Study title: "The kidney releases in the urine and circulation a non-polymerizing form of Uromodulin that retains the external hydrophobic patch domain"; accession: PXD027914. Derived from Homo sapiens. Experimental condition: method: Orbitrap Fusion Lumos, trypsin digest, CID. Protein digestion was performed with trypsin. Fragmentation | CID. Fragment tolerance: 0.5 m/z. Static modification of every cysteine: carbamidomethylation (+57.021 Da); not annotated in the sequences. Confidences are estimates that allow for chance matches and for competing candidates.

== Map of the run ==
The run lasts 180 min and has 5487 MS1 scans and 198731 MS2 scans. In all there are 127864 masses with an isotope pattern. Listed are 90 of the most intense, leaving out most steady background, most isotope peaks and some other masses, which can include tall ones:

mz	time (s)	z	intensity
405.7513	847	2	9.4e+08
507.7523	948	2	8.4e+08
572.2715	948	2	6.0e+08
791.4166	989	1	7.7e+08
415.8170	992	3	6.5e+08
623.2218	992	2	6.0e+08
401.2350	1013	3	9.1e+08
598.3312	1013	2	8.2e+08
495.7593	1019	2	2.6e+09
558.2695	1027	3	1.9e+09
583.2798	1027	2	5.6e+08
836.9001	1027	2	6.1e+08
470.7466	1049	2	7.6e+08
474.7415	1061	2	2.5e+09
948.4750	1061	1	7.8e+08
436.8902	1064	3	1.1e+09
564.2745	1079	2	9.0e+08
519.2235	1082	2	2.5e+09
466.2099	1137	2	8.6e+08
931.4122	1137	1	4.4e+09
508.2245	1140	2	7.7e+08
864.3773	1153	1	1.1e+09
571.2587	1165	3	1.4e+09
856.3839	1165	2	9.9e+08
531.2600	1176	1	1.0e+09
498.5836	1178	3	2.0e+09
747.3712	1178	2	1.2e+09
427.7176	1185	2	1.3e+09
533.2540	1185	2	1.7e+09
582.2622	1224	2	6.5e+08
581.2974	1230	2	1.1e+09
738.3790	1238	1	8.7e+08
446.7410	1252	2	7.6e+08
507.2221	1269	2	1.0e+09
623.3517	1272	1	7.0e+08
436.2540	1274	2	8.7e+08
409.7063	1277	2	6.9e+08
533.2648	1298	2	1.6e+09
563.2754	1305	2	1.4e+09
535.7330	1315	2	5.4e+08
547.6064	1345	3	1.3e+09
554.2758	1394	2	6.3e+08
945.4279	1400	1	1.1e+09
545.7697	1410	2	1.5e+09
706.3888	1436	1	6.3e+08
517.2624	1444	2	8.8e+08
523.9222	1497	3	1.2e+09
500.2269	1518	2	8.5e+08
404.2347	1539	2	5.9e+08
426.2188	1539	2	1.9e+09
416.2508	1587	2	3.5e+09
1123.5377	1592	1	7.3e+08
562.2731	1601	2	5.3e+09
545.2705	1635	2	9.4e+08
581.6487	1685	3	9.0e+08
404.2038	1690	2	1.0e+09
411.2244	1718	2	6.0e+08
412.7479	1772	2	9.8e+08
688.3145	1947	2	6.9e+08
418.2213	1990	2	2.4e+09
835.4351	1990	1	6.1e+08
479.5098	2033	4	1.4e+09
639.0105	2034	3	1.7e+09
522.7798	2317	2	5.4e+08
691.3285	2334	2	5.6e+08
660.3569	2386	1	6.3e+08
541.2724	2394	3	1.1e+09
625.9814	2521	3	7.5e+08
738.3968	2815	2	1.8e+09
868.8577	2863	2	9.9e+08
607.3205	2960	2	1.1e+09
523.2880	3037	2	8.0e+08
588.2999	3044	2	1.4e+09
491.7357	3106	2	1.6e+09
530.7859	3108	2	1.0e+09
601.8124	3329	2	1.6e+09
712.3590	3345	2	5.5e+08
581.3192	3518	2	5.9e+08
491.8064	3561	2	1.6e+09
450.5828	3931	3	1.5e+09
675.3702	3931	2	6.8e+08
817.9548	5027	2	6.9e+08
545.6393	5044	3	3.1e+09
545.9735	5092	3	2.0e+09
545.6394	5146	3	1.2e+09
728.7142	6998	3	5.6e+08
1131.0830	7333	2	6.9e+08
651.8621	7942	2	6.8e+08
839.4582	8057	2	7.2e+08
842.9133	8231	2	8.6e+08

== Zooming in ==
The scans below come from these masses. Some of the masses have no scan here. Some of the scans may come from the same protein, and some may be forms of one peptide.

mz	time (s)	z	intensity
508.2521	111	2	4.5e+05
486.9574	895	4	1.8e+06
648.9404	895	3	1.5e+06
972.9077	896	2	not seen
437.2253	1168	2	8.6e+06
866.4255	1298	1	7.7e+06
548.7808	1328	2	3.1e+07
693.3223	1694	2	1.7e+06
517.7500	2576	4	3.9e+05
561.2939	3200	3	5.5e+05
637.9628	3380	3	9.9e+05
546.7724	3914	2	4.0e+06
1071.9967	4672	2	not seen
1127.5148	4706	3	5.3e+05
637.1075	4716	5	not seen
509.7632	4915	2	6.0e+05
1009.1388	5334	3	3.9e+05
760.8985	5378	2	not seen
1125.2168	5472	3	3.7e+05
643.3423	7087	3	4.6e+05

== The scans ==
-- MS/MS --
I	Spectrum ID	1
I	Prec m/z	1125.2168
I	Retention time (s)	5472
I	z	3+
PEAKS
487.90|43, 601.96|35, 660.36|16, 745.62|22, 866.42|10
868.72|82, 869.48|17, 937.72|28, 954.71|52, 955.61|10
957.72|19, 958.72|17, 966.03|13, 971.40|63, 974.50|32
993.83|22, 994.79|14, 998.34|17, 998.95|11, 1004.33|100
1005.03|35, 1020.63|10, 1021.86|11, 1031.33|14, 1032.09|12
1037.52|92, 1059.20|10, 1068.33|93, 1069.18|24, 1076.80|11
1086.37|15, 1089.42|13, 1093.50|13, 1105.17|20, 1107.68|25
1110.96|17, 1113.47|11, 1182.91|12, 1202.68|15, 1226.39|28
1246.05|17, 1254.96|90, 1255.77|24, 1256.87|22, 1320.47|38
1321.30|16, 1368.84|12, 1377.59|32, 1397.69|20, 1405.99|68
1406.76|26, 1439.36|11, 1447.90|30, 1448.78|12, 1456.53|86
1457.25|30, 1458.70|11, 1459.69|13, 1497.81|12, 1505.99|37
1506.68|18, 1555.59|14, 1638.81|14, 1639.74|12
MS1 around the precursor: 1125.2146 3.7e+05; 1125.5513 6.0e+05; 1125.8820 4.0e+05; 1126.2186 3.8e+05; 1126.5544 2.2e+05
Potential peptides:
* TYVVTGNMGSNDKVGDFVATDLDTGRPSTTVR (prob. 0.99)
Peak assignments:
y9^2+	487.90
y11^2+	601.96
y6	660.36
y14^2+	745.62
b8	866.42
y16^2+	868.72
y18^2+	954.71
y28^3+	971.40
y9	974.50
y19^2+ or y29^3+	1004.33
y30^3+	1037.52
y20-H2O^2+	1059.20
y20^2+	1068.33
b21^2+	1086.37
y10	1089.42
y22^2+	1182.91
y11	1202.68
y23^2+	1226.39
y24^2+	1254.96
y25^2+	1320.47
y26^2+	1377.59
y27^2+ or b27^2+	1405.99
y28^2+	1456.53
y29^2+	1505.99
b15-NH3	1506.68
y30^2+	1555.59
b16	1638.81
b16 isotope	1639.74

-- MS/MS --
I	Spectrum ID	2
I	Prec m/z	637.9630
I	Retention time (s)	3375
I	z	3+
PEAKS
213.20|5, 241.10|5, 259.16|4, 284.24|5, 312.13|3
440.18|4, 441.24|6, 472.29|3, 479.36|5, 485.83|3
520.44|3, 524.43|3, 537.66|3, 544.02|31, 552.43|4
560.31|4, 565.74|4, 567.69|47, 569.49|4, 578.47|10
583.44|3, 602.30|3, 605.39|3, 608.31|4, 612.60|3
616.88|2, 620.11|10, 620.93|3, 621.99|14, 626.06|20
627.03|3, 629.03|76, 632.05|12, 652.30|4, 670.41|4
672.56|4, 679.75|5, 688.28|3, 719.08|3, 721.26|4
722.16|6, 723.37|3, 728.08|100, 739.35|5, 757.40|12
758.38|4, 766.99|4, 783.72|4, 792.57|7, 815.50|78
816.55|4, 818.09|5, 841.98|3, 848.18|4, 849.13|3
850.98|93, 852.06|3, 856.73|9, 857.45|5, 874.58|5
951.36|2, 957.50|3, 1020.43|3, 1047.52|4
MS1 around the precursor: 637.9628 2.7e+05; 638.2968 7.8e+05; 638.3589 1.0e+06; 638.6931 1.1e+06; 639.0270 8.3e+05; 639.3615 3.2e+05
Potential peptides:
* QAEEPDSPDSVSSWHLK (prob. 0.99)
Peak assignments:
b4-NH3	441.24
y8^2+	472.29
y10^2+ or b11^2+	578.47
y4	583.44
y11^2+ or b12^2+	621.99
prec-H2O^3+	632.05
y13^2+	728.08
y6 or b7	757.40
y14^2+	792.57
y7 or y15^2+	856.73

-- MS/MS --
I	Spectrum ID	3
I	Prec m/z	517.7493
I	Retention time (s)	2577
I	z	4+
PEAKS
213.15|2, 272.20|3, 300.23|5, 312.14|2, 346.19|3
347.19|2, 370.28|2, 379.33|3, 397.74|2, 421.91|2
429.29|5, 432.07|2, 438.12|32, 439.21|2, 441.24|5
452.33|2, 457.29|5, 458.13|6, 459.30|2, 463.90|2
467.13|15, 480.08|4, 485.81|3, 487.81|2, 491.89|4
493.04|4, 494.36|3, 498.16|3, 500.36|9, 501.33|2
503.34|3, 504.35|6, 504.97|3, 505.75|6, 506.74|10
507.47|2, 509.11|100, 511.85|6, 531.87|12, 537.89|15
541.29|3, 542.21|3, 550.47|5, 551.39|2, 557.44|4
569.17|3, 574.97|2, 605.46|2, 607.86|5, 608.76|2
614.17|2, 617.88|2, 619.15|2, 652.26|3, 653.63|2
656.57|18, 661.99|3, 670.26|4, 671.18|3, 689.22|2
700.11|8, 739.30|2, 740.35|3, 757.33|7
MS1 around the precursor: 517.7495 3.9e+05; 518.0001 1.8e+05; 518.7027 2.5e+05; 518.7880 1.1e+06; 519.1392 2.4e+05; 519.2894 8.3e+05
Potential peptides:
* QAEEPDSPDSVSSWHLKR (prob. 0.99)
Peak assignments:
y11^3+	438.12
b4	458.13
b4 isotope	459.30
y12^3+	467.13
y8^2+	506.74
y14^3+	537.89
y11^2+	656.57
b6	670.26
y12^2+	700.11

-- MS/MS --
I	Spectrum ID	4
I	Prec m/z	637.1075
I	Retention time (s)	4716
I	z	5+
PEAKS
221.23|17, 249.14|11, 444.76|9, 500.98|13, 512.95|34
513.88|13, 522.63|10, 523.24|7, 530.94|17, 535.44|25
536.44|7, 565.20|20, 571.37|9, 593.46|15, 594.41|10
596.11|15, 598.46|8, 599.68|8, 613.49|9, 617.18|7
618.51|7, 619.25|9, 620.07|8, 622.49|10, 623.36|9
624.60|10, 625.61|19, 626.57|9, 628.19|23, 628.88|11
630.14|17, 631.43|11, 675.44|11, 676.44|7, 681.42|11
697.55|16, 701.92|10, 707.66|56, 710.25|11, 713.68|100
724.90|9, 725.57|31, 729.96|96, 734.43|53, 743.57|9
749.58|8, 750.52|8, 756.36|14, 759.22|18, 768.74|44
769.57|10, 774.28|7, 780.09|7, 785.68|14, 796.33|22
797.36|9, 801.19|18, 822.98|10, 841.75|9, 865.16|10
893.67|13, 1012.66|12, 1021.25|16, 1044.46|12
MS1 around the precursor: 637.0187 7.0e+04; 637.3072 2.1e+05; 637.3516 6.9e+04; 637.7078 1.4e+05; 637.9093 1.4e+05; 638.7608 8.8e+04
Potential peptides:
* TFEACHVAGAPPGTGQDNWLQTHFVERR (prob. 0.90)
Peak assignments:
b2	249.14
b11^2+	571.37
y9^2+	593.46
y18^3+	713.68
y11^2+	743.57
y20^3+	756.36
y21^3+	780.09
y12^2+	801.19
y13^2+	865.16
y14^2+	893.67
y17^2+	1021.25
b10	1044.46

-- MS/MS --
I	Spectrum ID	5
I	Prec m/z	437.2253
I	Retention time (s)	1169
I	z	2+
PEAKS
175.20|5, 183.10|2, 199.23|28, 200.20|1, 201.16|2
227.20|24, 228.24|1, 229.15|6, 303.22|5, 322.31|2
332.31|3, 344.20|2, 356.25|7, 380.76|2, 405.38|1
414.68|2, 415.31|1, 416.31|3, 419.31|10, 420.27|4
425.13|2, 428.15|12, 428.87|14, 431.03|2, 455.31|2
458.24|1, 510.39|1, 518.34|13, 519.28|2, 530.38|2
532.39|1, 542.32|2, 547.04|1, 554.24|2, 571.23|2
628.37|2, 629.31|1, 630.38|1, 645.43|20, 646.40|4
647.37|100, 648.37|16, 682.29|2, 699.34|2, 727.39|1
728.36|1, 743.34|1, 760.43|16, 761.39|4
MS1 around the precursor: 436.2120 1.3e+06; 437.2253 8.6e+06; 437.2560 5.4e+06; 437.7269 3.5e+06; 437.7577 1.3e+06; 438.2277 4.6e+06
Potential peptides:
* IDDNLQR (prob. 0.99)
Peak assignments:
y1	175.20
a2	201.16
b2	229.15
y2	303.22
y3	416.31
prec-H2O^2+	428.15
y4	530.38
y5	645.43
y5 isotope	646.40
y6	760.43
y6 isotope	761.39

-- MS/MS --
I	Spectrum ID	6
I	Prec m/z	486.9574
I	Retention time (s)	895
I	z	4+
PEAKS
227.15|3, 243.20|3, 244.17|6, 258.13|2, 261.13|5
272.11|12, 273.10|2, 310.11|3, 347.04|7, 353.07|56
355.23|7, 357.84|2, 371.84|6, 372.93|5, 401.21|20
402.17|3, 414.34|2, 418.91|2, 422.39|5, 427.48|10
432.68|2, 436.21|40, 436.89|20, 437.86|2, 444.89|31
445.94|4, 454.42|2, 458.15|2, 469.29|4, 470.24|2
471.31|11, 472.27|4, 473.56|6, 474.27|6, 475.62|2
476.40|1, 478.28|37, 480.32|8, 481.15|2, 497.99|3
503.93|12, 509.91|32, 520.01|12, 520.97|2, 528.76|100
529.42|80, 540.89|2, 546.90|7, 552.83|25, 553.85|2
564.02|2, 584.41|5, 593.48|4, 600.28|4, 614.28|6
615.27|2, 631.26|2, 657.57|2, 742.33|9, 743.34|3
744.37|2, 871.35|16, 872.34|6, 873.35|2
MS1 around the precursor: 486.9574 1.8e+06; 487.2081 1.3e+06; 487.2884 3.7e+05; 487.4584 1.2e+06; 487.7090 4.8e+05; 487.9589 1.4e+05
Potential peptides:
* ECEGRQEPASGGGGTCHR (prob. 0.99)
Peak assignments:
b2-H2O	272.11
y11^3+	353.07
b3-H2O or y8^2+	401.21
y9^2+	444.89
b4-H2O	458.15
y10-H2O^2+	471.31
y10^2+	480.32
y15-H2O^3+ or y15-NH3^3+	503.93
y15^3+	509.91
y11-H2O^2+ or b9-H2O^2+	520.01
y11^2+	528.76
b9^2+	529.42
y16^3+	552.83
y12^2+	593.48
b5-H2O	614.28
b5-H2O isotope	615.27
b6-H2O	742.33
b7-H2O or y9-NH3	871.35

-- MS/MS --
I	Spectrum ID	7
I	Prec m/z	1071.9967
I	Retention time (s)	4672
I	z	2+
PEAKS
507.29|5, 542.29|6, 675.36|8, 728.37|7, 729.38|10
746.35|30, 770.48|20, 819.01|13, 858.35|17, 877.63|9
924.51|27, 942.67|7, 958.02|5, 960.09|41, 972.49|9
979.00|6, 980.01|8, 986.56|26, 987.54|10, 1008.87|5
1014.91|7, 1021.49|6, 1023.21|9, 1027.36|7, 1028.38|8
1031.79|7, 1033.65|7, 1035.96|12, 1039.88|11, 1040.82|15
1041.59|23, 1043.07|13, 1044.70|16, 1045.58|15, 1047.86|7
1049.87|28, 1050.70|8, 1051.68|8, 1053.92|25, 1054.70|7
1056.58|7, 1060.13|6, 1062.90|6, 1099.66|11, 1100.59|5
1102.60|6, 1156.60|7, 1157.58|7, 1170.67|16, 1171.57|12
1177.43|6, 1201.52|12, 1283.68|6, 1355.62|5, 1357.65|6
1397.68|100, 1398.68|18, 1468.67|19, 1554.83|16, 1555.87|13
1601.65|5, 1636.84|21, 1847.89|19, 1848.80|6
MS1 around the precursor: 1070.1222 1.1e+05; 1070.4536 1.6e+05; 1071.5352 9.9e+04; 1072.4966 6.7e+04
Potential peptides:
* SHAPNPAAPVCPCLEGFYR (prob. 0.99)
Peak assignments:
b5	507.29
y4	542.29
b7	675.36
b8-H2O	728.37
b8-NH3	729.38
b8	746.35
y13^2+	770.48
y14^2+	819.01
b10-H2O or y16^2+	924.51
b10	942.67
y17^2+	960.09
y18^2+	1028.38
y8	1041.59
b11	1102.60
y9	1201.52
y10-NH3	1283.68
y11	1397.68
y11 isotope	1398.68
y12	1468.67
b15	1601.65
y14	1636.84
y16	1847.89
y16 isotope	1848.80

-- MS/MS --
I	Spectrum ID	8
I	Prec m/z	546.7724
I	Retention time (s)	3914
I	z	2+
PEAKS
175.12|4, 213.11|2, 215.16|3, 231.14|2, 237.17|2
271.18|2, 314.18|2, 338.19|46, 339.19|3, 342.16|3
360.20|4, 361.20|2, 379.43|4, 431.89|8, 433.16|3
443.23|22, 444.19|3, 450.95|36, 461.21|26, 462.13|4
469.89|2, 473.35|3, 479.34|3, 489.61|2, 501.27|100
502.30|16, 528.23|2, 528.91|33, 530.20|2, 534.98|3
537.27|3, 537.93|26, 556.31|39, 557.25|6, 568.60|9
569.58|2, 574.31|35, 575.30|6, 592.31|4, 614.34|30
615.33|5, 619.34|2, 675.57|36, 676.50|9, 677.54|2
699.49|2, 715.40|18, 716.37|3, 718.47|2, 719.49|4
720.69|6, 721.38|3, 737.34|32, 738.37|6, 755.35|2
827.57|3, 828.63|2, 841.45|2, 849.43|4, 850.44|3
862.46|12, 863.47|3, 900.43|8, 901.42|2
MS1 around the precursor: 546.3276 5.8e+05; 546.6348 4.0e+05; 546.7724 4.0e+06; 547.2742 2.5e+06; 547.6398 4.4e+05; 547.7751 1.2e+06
Potential peptides:
* ETFTLYYR (prob. 0.99)
Peak assignments:
y1	175.12
b2-H2O	213.11
b2	231.14
y2	338.19
b3-H2O	360.20
y6^2+	431.89
b4-H2O	461.21
b4-H2O isotope	462.13
b4	479.34
y3	501.27
y3 isotope	502.30
prec-H2O^2+	537.93
b5-H2O	574.31
b5-H2O isotope	575.30
b5	592.31
y4	614.34
y4 isotope	615.33
y5	715.40
y5 isotope	716.37
b6-H2O	737.34
b6-H2O isotope	738.37
b6	755.35
y6	862.46
y6 isotope	863.47
b7-H2O	900.43

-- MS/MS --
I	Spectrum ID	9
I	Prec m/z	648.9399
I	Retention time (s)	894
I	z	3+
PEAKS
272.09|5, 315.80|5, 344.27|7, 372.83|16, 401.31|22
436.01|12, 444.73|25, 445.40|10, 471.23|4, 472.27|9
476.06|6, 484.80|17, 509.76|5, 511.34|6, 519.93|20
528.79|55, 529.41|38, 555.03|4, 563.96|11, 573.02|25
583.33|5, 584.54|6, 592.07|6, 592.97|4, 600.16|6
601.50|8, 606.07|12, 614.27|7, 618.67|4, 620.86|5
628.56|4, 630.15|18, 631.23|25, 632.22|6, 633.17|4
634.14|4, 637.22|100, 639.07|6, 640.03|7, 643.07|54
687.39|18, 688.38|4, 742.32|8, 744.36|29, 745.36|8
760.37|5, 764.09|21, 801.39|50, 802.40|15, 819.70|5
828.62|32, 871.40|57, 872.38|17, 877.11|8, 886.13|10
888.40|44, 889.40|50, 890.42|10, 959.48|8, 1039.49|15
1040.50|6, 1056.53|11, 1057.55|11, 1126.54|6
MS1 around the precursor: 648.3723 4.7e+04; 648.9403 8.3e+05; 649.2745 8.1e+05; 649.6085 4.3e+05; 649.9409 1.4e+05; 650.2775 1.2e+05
Same neutral mass as scan 6, in a different charge state and at about the same time. Recurring here: that scan's b9^2+, y9^2+ and y11^2+.
Potential peptides:
* ECEGRQEPASGGGGTCHR (prob. 0.99)
Peak assignments:
b2-H2O	272.09
y5^2+	315.80
y6^2+	344.27
y7^2+	372.83
y8^2+	401.31
y9^2+	444.73
b7^2+	445.40
y10-H2O^2+	471.23
y3	472.27
b4	476.06
y11-H2O^2+	519.93
y11^2+	528.79
b9^2+	529.41
b10-H2O^2+	563.96
b10^2+	573.02
b11^2+	601.50
y17^3+	606.07
b5-H2O	614.27
b12-H2O^2+	620.86
b12^2+ or y5	630.15
prec-H2O^3+	643.07
y6	687.39
y6 isotope	688.38
b6-H2O	742.32
y7	744.36
y7 isotope	745.36
b6	760.37
y15^2+	764.09
y8	801.39
y8 isotope	802.40
y16^2+	828.62
b7-H2O or y9-NH3	871.40
b17-H2O^2+	877.11
b17^2+	886.13
y9	888.40
b7	889.40
b7 isotope	890.42
y10	959.48
b9-H2O or y11-NH3	1039.49
y11	1056.53
b9	1057.55
b10-H2O	1126.54

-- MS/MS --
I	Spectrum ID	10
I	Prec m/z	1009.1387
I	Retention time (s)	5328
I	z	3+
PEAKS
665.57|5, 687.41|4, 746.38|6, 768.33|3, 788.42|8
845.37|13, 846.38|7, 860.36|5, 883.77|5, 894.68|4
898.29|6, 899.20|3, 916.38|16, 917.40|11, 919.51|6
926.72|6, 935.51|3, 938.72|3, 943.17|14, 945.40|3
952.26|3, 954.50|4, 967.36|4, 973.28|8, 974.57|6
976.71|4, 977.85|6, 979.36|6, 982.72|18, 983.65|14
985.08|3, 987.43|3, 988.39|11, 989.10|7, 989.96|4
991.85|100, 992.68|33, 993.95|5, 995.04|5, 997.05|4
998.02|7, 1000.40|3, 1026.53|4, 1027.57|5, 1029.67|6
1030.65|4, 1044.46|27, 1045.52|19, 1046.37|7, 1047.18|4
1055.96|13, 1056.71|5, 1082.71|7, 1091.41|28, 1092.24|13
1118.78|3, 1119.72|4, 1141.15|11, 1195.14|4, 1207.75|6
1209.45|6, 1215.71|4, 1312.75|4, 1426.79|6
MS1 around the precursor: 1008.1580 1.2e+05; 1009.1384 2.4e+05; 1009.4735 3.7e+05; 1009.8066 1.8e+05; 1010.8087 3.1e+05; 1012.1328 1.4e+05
Potential peptides:
* TFEACHVAGAPPGTGQDNWLQTHFVER (prob. 0.99)
Peak assignments:
y5	687.41
b6	746.38
y6	788.42
b7	845.37
b7 isotope	846.38
y7 or b8	916.38
y16^2+	943.17
b9	973.28
y17-H2O^2+	982.72
y17^2+	991.85
y8	1029.67
y8 isotope	1030.65
b10	1044.46
b10 isotope	1045.52
y19^2+ or b20^2+	1055.96
y20^2+	1091.41
y9	1215.71

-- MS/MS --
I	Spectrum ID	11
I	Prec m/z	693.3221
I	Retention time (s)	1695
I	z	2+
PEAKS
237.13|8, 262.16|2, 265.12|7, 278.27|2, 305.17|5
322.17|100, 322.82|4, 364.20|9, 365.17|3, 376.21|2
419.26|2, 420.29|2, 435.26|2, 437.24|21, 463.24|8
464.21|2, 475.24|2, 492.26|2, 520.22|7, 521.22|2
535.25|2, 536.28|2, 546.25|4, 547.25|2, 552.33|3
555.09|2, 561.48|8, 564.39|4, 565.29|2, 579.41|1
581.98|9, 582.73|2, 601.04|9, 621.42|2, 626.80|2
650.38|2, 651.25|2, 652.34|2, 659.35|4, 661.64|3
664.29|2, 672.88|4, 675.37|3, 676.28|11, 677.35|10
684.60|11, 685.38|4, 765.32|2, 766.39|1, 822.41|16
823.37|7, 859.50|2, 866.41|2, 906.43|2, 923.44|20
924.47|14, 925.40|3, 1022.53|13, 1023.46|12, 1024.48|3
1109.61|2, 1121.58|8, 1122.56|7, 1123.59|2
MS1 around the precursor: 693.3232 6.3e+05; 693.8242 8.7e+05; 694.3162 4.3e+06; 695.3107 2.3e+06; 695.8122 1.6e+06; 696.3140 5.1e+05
Potential peptides:
* TYVVTGNMGSNDK (prob. 0.99)
Peak assignments:
a2	237.13
y2	262.16
b2	265.12
b3	364.20
b3 isotope	365.17
y3	376.21
a4	435.26
y4 or b4	463.24
y5	520.22
y5 isotope	521.22
b5-H2O	546.25
b5-H2O isotope	547.25
y11^2+	561.48
b5	564.39
y6	651.25
prec-H2O^2+	684.60
y7	765.32
y7 isotope	766.39
y8	822.41
y8 isotope	823.37
b8	866.41
y9 or b9	923.44
y10	1022.53
y11	1121.58
y11 isotope	1122.56

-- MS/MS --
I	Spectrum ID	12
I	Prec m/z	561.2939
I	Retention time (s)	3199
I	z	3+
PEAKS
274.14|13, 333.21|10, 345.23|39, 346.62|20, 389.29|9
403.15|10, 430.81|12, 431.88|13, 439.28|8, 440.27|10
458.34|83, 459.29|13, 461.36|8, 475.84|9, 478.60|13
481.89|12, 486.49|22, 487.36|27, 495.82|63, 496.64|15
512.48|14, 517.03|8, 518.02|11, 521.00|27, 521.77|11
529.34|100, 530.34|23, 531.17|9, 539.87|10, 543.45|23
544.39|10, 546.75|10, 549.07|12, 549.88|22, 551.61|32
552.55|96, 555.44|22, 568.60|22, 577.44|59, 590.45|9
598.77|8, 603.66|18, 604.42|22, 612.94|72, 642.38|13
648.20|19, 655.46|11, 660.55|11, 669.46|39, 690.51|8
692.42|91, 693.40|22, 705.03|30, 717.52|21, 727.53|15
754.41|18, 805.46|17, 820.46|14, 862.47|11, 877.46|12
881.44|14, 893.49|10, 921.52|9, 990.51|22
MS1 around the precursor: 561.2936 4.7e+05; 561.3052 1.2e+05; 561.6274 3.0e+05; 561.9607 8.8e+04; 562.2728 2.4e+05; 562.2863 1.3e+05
Potential peptides:
* LDREQYGQYALAVR (prob. 0.99)
Peak assignments:
y2	274.14
y3	345.23
b7^2+	431.88
y8^2+	439.28
y4-H2O	440.27
y4	458.34
y4 isotope	459.29
b8^2+	495.82
y9^2+	521.00
y5	529.34
y5 isotope	530.34
prec-H2O^3+	555.44
b9^2+	577.44
b10^2+	612.94
b5	642.38
b11^2+	669.46
y6	692.42
y6 isotope	693.40
b12^2+	705.03
y12^2+	727.53
b13^2+	754.41
b6	805.46
y7	820.46
b7	862.47
y8	877.46
b8	990.51

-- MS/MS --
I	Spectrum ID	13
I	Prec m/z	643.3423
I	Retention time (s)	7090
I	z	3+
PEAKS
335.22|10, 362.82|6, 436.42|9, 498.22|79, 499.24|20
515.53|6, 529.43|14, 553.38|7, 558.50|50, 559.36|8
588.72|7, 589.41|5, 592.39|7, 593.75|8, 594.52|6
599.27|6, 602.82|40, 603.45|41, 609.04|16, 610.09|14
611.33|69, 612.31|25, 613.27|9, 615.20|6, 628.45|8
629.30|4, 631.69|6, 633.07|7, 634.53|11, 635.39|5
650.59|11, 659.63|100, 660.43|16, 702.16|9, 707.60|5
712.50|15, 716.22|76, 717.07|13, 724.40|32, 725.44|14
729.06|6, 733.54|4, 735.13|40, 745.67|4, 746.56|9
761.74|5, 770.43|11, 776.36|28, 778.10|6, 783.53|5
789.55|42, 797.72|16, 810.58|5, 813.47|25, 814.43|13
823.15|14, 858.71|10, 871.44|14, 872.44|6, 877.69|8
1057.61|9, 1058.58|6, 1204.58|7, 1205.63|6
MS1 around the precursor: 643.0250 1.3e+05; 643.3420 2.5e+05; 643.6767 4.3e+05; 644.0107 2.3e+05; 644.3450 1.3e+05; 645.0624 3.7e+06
Potential peptides:
* IVDREVTPFFIIYCR (prob. 0.99)
Peak assignments:
y2	335.22
y5^2+	362.82
y6^2+	436.42
y3	498.22
y3 isotope	499.24
b9^2+	529.43
y8^2+	558.50
b10^2+	602.82
y9^2+	609.04
y4	611.33
y4 isotope	612.31
b11-H2O^2+	650.59
b11^2+	659.63
b6	712.50
b12^2+	716.22
y5	724.40
y5 isotope	725.44
b13^2+	797.72
b7	813.47
b7 isotope	814.43
y13^2+	858.71
y6	871.44
y6 isotope	872.44
b14^2+	877.69
b9	1057.61
b9 isotope	1058.58
b10	1204.58
b10 isotope	1205.63

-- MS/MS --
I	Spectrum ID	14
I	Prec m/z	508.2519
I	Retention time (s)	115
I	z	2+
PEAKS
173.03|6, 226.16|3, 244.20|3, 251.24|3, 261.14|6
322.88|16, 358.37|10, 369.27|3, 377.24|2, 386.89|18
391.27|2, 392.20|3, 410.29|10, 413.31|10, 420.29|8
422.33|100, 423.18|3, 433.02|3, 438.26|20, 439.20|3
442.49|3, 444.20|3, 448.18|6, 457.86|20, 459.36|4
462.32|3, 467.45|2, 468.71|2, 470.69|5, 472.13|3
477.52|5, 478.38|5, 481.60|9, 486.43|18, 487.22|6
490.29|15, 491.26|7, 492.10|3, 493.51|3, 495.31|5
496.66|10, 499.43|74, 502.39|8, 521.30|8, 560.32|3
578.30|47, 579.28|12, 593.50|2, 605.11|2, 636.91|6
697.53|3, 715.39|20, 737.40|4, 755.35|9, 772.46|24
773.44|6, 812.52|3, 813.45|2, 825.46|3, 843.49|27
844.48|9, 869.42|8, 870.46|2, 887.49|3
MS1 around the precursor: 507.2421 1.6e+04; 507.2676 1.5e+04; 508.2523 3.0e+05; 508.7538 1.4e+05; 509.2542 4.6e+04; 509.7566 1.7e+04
Potential peptides:
* TAAGHGPYGGK (prob. 0.99)
Peak assignments:
b2	173.03
b3-H2O	226.16
y3	261.14
y7^2+	358.37
y8^2+	386.89
a5	410.29
b5-H2O	420.29
y9^2+	422.33
b5	438.26
b5 isotope	439.20
y10^2+	457.86
b6	495.31
prec-H2O^2+	499.43
y5	521.30
y6-H2O	560.32
y6	578.30
y6 isotope	579.28
y7	715.39
b8-H2O	737.40
b8	755.35
y8	772.46
y8 isotope	773.44
b9	812.52
y9-H2O	825.46
y9	843.49
y9 isotope	844.48
b10	869.42
b10 isotope	870.46

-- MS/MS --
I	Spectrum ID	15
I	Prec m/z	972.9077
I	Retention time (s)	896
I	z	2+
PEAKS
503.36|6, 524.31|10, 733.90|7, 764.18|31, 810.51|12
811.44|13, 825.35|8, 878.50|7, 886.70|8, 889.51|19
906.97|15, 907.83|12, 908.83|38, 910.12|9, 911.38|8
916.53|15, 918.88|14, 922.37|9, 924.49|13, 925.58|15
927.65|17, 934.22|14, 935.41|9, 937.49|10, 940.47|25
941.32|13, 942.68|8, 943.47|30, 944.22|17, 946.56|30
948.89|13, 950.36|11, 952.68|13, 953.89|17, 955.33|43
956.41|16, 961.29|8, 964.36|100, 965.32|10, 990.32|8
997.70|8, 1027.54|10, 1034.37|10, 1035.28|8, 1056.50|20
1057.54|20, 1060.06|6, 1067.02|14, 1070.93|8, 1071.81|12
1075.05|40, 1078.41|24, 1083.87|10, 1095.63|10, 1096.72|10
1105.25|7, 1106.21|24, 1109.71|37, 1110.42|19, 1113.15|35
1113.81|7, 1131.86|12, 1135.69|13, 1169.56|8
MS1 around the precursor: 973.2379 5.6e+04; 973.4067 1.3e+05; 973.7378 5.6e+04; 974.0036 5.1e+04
Same neutral mass as scan 9, at another charge and at about the same time. Shared peaks include that scan's b7, b9, y11 and y15^2+.
Potential peptides:
* ECEGRQEPASGGGGTCHR (prob. 0.60)
* anything else (prob. 0.40)
Peak assignments:
y15^2+	764.18
b7	889.51
y17^2+	908.83
prec-H2O^2+	964.36
y11	1056.50
b9	1057.54

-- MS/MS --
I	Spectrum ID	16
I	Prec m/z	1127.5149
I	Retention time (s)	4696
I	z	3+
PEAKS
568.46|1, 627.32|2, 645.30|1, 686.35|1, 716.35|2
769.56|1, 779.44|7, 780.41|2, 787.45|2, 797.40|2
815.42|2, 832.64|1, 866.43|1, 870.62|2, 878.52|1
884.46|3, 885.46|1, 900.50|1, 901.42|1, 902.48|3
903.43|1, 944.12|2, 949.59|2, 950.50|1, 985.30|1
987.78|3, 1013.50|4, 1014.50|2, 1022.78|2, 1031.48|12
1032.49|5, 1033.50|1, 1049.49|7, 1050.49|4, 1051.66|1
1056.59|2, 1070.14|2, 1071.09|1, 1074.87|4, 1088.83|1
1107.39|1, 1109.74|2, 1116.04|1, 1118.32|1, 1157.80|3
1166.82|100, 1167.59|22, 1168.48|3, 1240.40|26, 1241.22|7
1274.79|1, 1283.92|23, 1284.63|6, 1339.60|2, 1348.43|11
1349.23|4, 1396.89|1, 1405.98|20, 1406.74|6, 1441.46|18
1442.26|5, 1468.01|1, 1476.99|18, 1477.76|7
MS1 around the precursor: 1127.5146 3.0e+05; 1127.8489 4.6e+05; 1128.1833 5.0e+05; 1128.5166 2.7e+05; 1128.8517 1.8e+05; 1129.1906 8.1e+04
Potential peptides:
* VDTIAADESFPSSSSSSSSSSSAAWAVGPHGAGQR (prob. 0.99)
Peak assignments:
y8	779.44
y8 isotope	780.41
b9-H2O	884.46
b9-H2O isotope	885.46
b9	902.48
b9 isotope	903.43
y21^2+	987.78
b10	1049.49
b10 isotope	1050.49
y23^2+	1074.87
y25-H2O^2+	1157.80
y25^2+	1166.82
y26^2+	1240.40
y27^2+	1283.92
y28^2+	1348.43
y29^2+	1405.98
y30^2+	1441.46
y31^2+	1476.99

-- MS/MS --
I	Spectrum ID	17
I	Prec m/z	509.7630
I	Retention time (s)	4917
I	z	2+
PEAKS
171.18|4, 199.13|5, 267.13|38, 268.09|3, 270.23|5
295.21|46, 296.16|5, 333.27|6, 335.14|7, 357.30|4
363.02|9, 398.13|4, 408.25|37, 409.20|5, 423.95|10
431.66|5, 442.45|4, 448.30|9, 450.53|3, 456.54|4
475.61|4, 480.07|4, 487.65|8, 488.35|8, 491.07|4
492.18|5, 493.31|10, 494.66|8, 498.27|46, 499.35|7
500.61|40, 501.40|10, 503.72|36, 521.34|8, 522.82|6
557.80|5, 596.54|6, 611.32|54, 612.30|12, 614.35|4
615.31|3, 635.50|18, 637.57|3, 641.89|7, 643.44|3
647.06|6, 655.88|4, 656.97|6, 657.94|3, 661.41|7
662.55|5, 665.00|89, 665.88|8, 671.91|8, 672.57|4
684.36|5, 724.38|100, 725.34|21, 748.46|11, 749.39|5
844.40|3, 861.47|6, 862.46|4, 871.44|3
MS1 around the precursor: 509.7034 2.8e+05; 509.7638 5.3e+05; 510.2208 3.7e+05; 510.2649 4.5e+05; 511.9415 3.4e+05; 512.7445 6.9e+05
Relative to scan 13, the neutral mass is about 909.49 Da lighter. Shared peaks include scan 13's y2, y3, y4, y5, y5^2+ and y6. Shifted by that mass: that scan's b10 to 295.21 (b2 here).
Potential peptides:
* FFIIYCR (prob. 0.99)
Peak assignments:
a2	267.13
b2	295.21
y2	335.14
y5^2+	363.02
b3	408.25
b3 isotope	409.20
a4	493.31
y3	498.27
y3 isotope	499.35
prec-H2O^2+	500.61
b4	521.34
y4	611.32
y4 isotope	612.30
b5	684.36
y5	724.38
y5 isotope	725.34
b6	844.40
y6	871.44

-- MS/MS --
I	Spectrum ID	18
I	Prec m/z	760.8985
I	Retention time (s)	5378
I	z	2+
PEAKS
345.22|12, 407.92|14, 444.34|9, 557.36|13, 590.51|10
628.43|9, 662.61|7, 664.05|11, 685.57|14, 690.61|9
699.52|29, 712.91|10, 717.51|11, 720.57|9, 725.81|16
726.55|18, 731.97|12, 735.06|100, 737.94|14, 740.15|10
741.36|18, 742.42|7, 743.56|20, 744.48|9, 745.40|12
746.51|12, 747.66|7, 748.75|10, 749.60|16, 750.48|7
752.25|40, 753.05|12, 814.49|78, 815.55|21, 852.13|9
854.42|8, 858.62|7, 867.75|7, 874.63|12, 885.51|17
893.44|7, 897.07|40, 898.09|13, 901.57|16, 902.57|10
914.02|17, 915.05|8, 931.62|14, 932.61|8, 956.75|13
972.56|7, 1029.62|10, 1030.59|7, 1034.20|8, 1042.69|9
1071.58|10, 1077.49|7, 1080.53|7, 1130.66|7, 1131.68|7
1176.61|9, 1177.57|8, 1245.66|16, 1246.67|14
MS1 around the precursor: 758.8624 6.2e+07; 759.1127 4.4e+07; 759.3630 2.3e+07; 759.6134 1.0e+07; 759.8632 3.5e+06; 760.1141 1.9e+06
Potential peptides:
* FQDTGACLALVAVR (prob. 0.90)
Peak assignments:
y3	345.22
y4	444.34
y5	557.36
y6	628.43
y7	741.36
y7 isotope	742.42
prec-H2O^2+	752.25
b8	893.44
y8	901.57
y8 isotope	902.57
y9	972.56
y10	1029.62
y10 isotope	1030.59
b10	1077.49
y11	1130.66
b11	1176.61
y12	1245.66
y12 isotope	1246.67

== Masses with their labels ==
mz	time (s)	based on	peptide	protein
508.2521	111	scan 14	TAAGHGPYGGK	EPHB6
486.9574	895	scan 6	ECEGRQEPASGGGGTCHR	EPHB6
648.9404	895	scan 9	ECEGRQEPASGGGGTCHR	EPHB6
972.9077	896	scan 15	ECEGRQEPASGGGGTCHR (uncertain)	EPHB6, if the peptide is right
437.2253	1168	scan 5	IDDNLQR	DSG1, a contaminant
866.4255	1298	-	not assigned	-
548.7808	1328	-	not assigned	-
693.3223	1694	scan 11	TYVVTGNMGSNDK	DSG1, a contaminant
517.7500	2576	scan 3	QAEEPDSPDSVSSWHLKR	EPHB6
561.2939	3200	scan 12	LDREQYGQYALAVR	DSG1, a contaminant
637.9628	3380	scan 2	QAEEPDSPDSVSSWHLK	EPHB6
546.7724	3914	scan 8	ETFTLYYR	EPHB6
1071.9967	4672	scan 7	SHAPNPAAPVCPCLEGFYR	EPHB6
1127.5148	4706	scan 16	VDTIAADESFPSSSSSSSSSSSAAWAVGPHGAGQR	EPHB6
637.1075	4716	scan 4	TFEACHVAGAPPGTGQDNWLQTHFVERR	EPHB6
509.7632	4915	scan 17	FFIIYCR	DSG1, a contaminant
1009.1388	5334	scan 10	TFEACHVAGAPPGTGQDNWLQTHFVER	EPHB6
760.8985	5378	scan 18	FQDTGACLALVAVR	EPHB6
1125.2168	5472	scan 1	TYVVTGNMGSNDKVGDFVATDLDTGRPSTTVR	DSG1, a contaminant
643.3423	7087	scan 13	IVDREVTPFFIIYCR	DSG1, a contaminant

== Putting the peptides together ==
- Scans 1, 5, 11, 12, 13 and 17: 6 peptides of Desmoglein-1 (DSG1, Q02413), a common contaminant. These scans cover residues 114-128, 225-238, 391-422 and 467-473 of its 1049 residues.
- Scans 2, 3, 4, 6, 7, 8, 9, 10, 14, 16 and 18: 10 peptides of Ephrin type-B receptor 6 (EPHB6, O15197). These scans cover residues 71-98, 126-151, 155-189, 213-226, 338-356, 409-426 and 564-574 of its 1021 residues. Scan 15 may belong here too.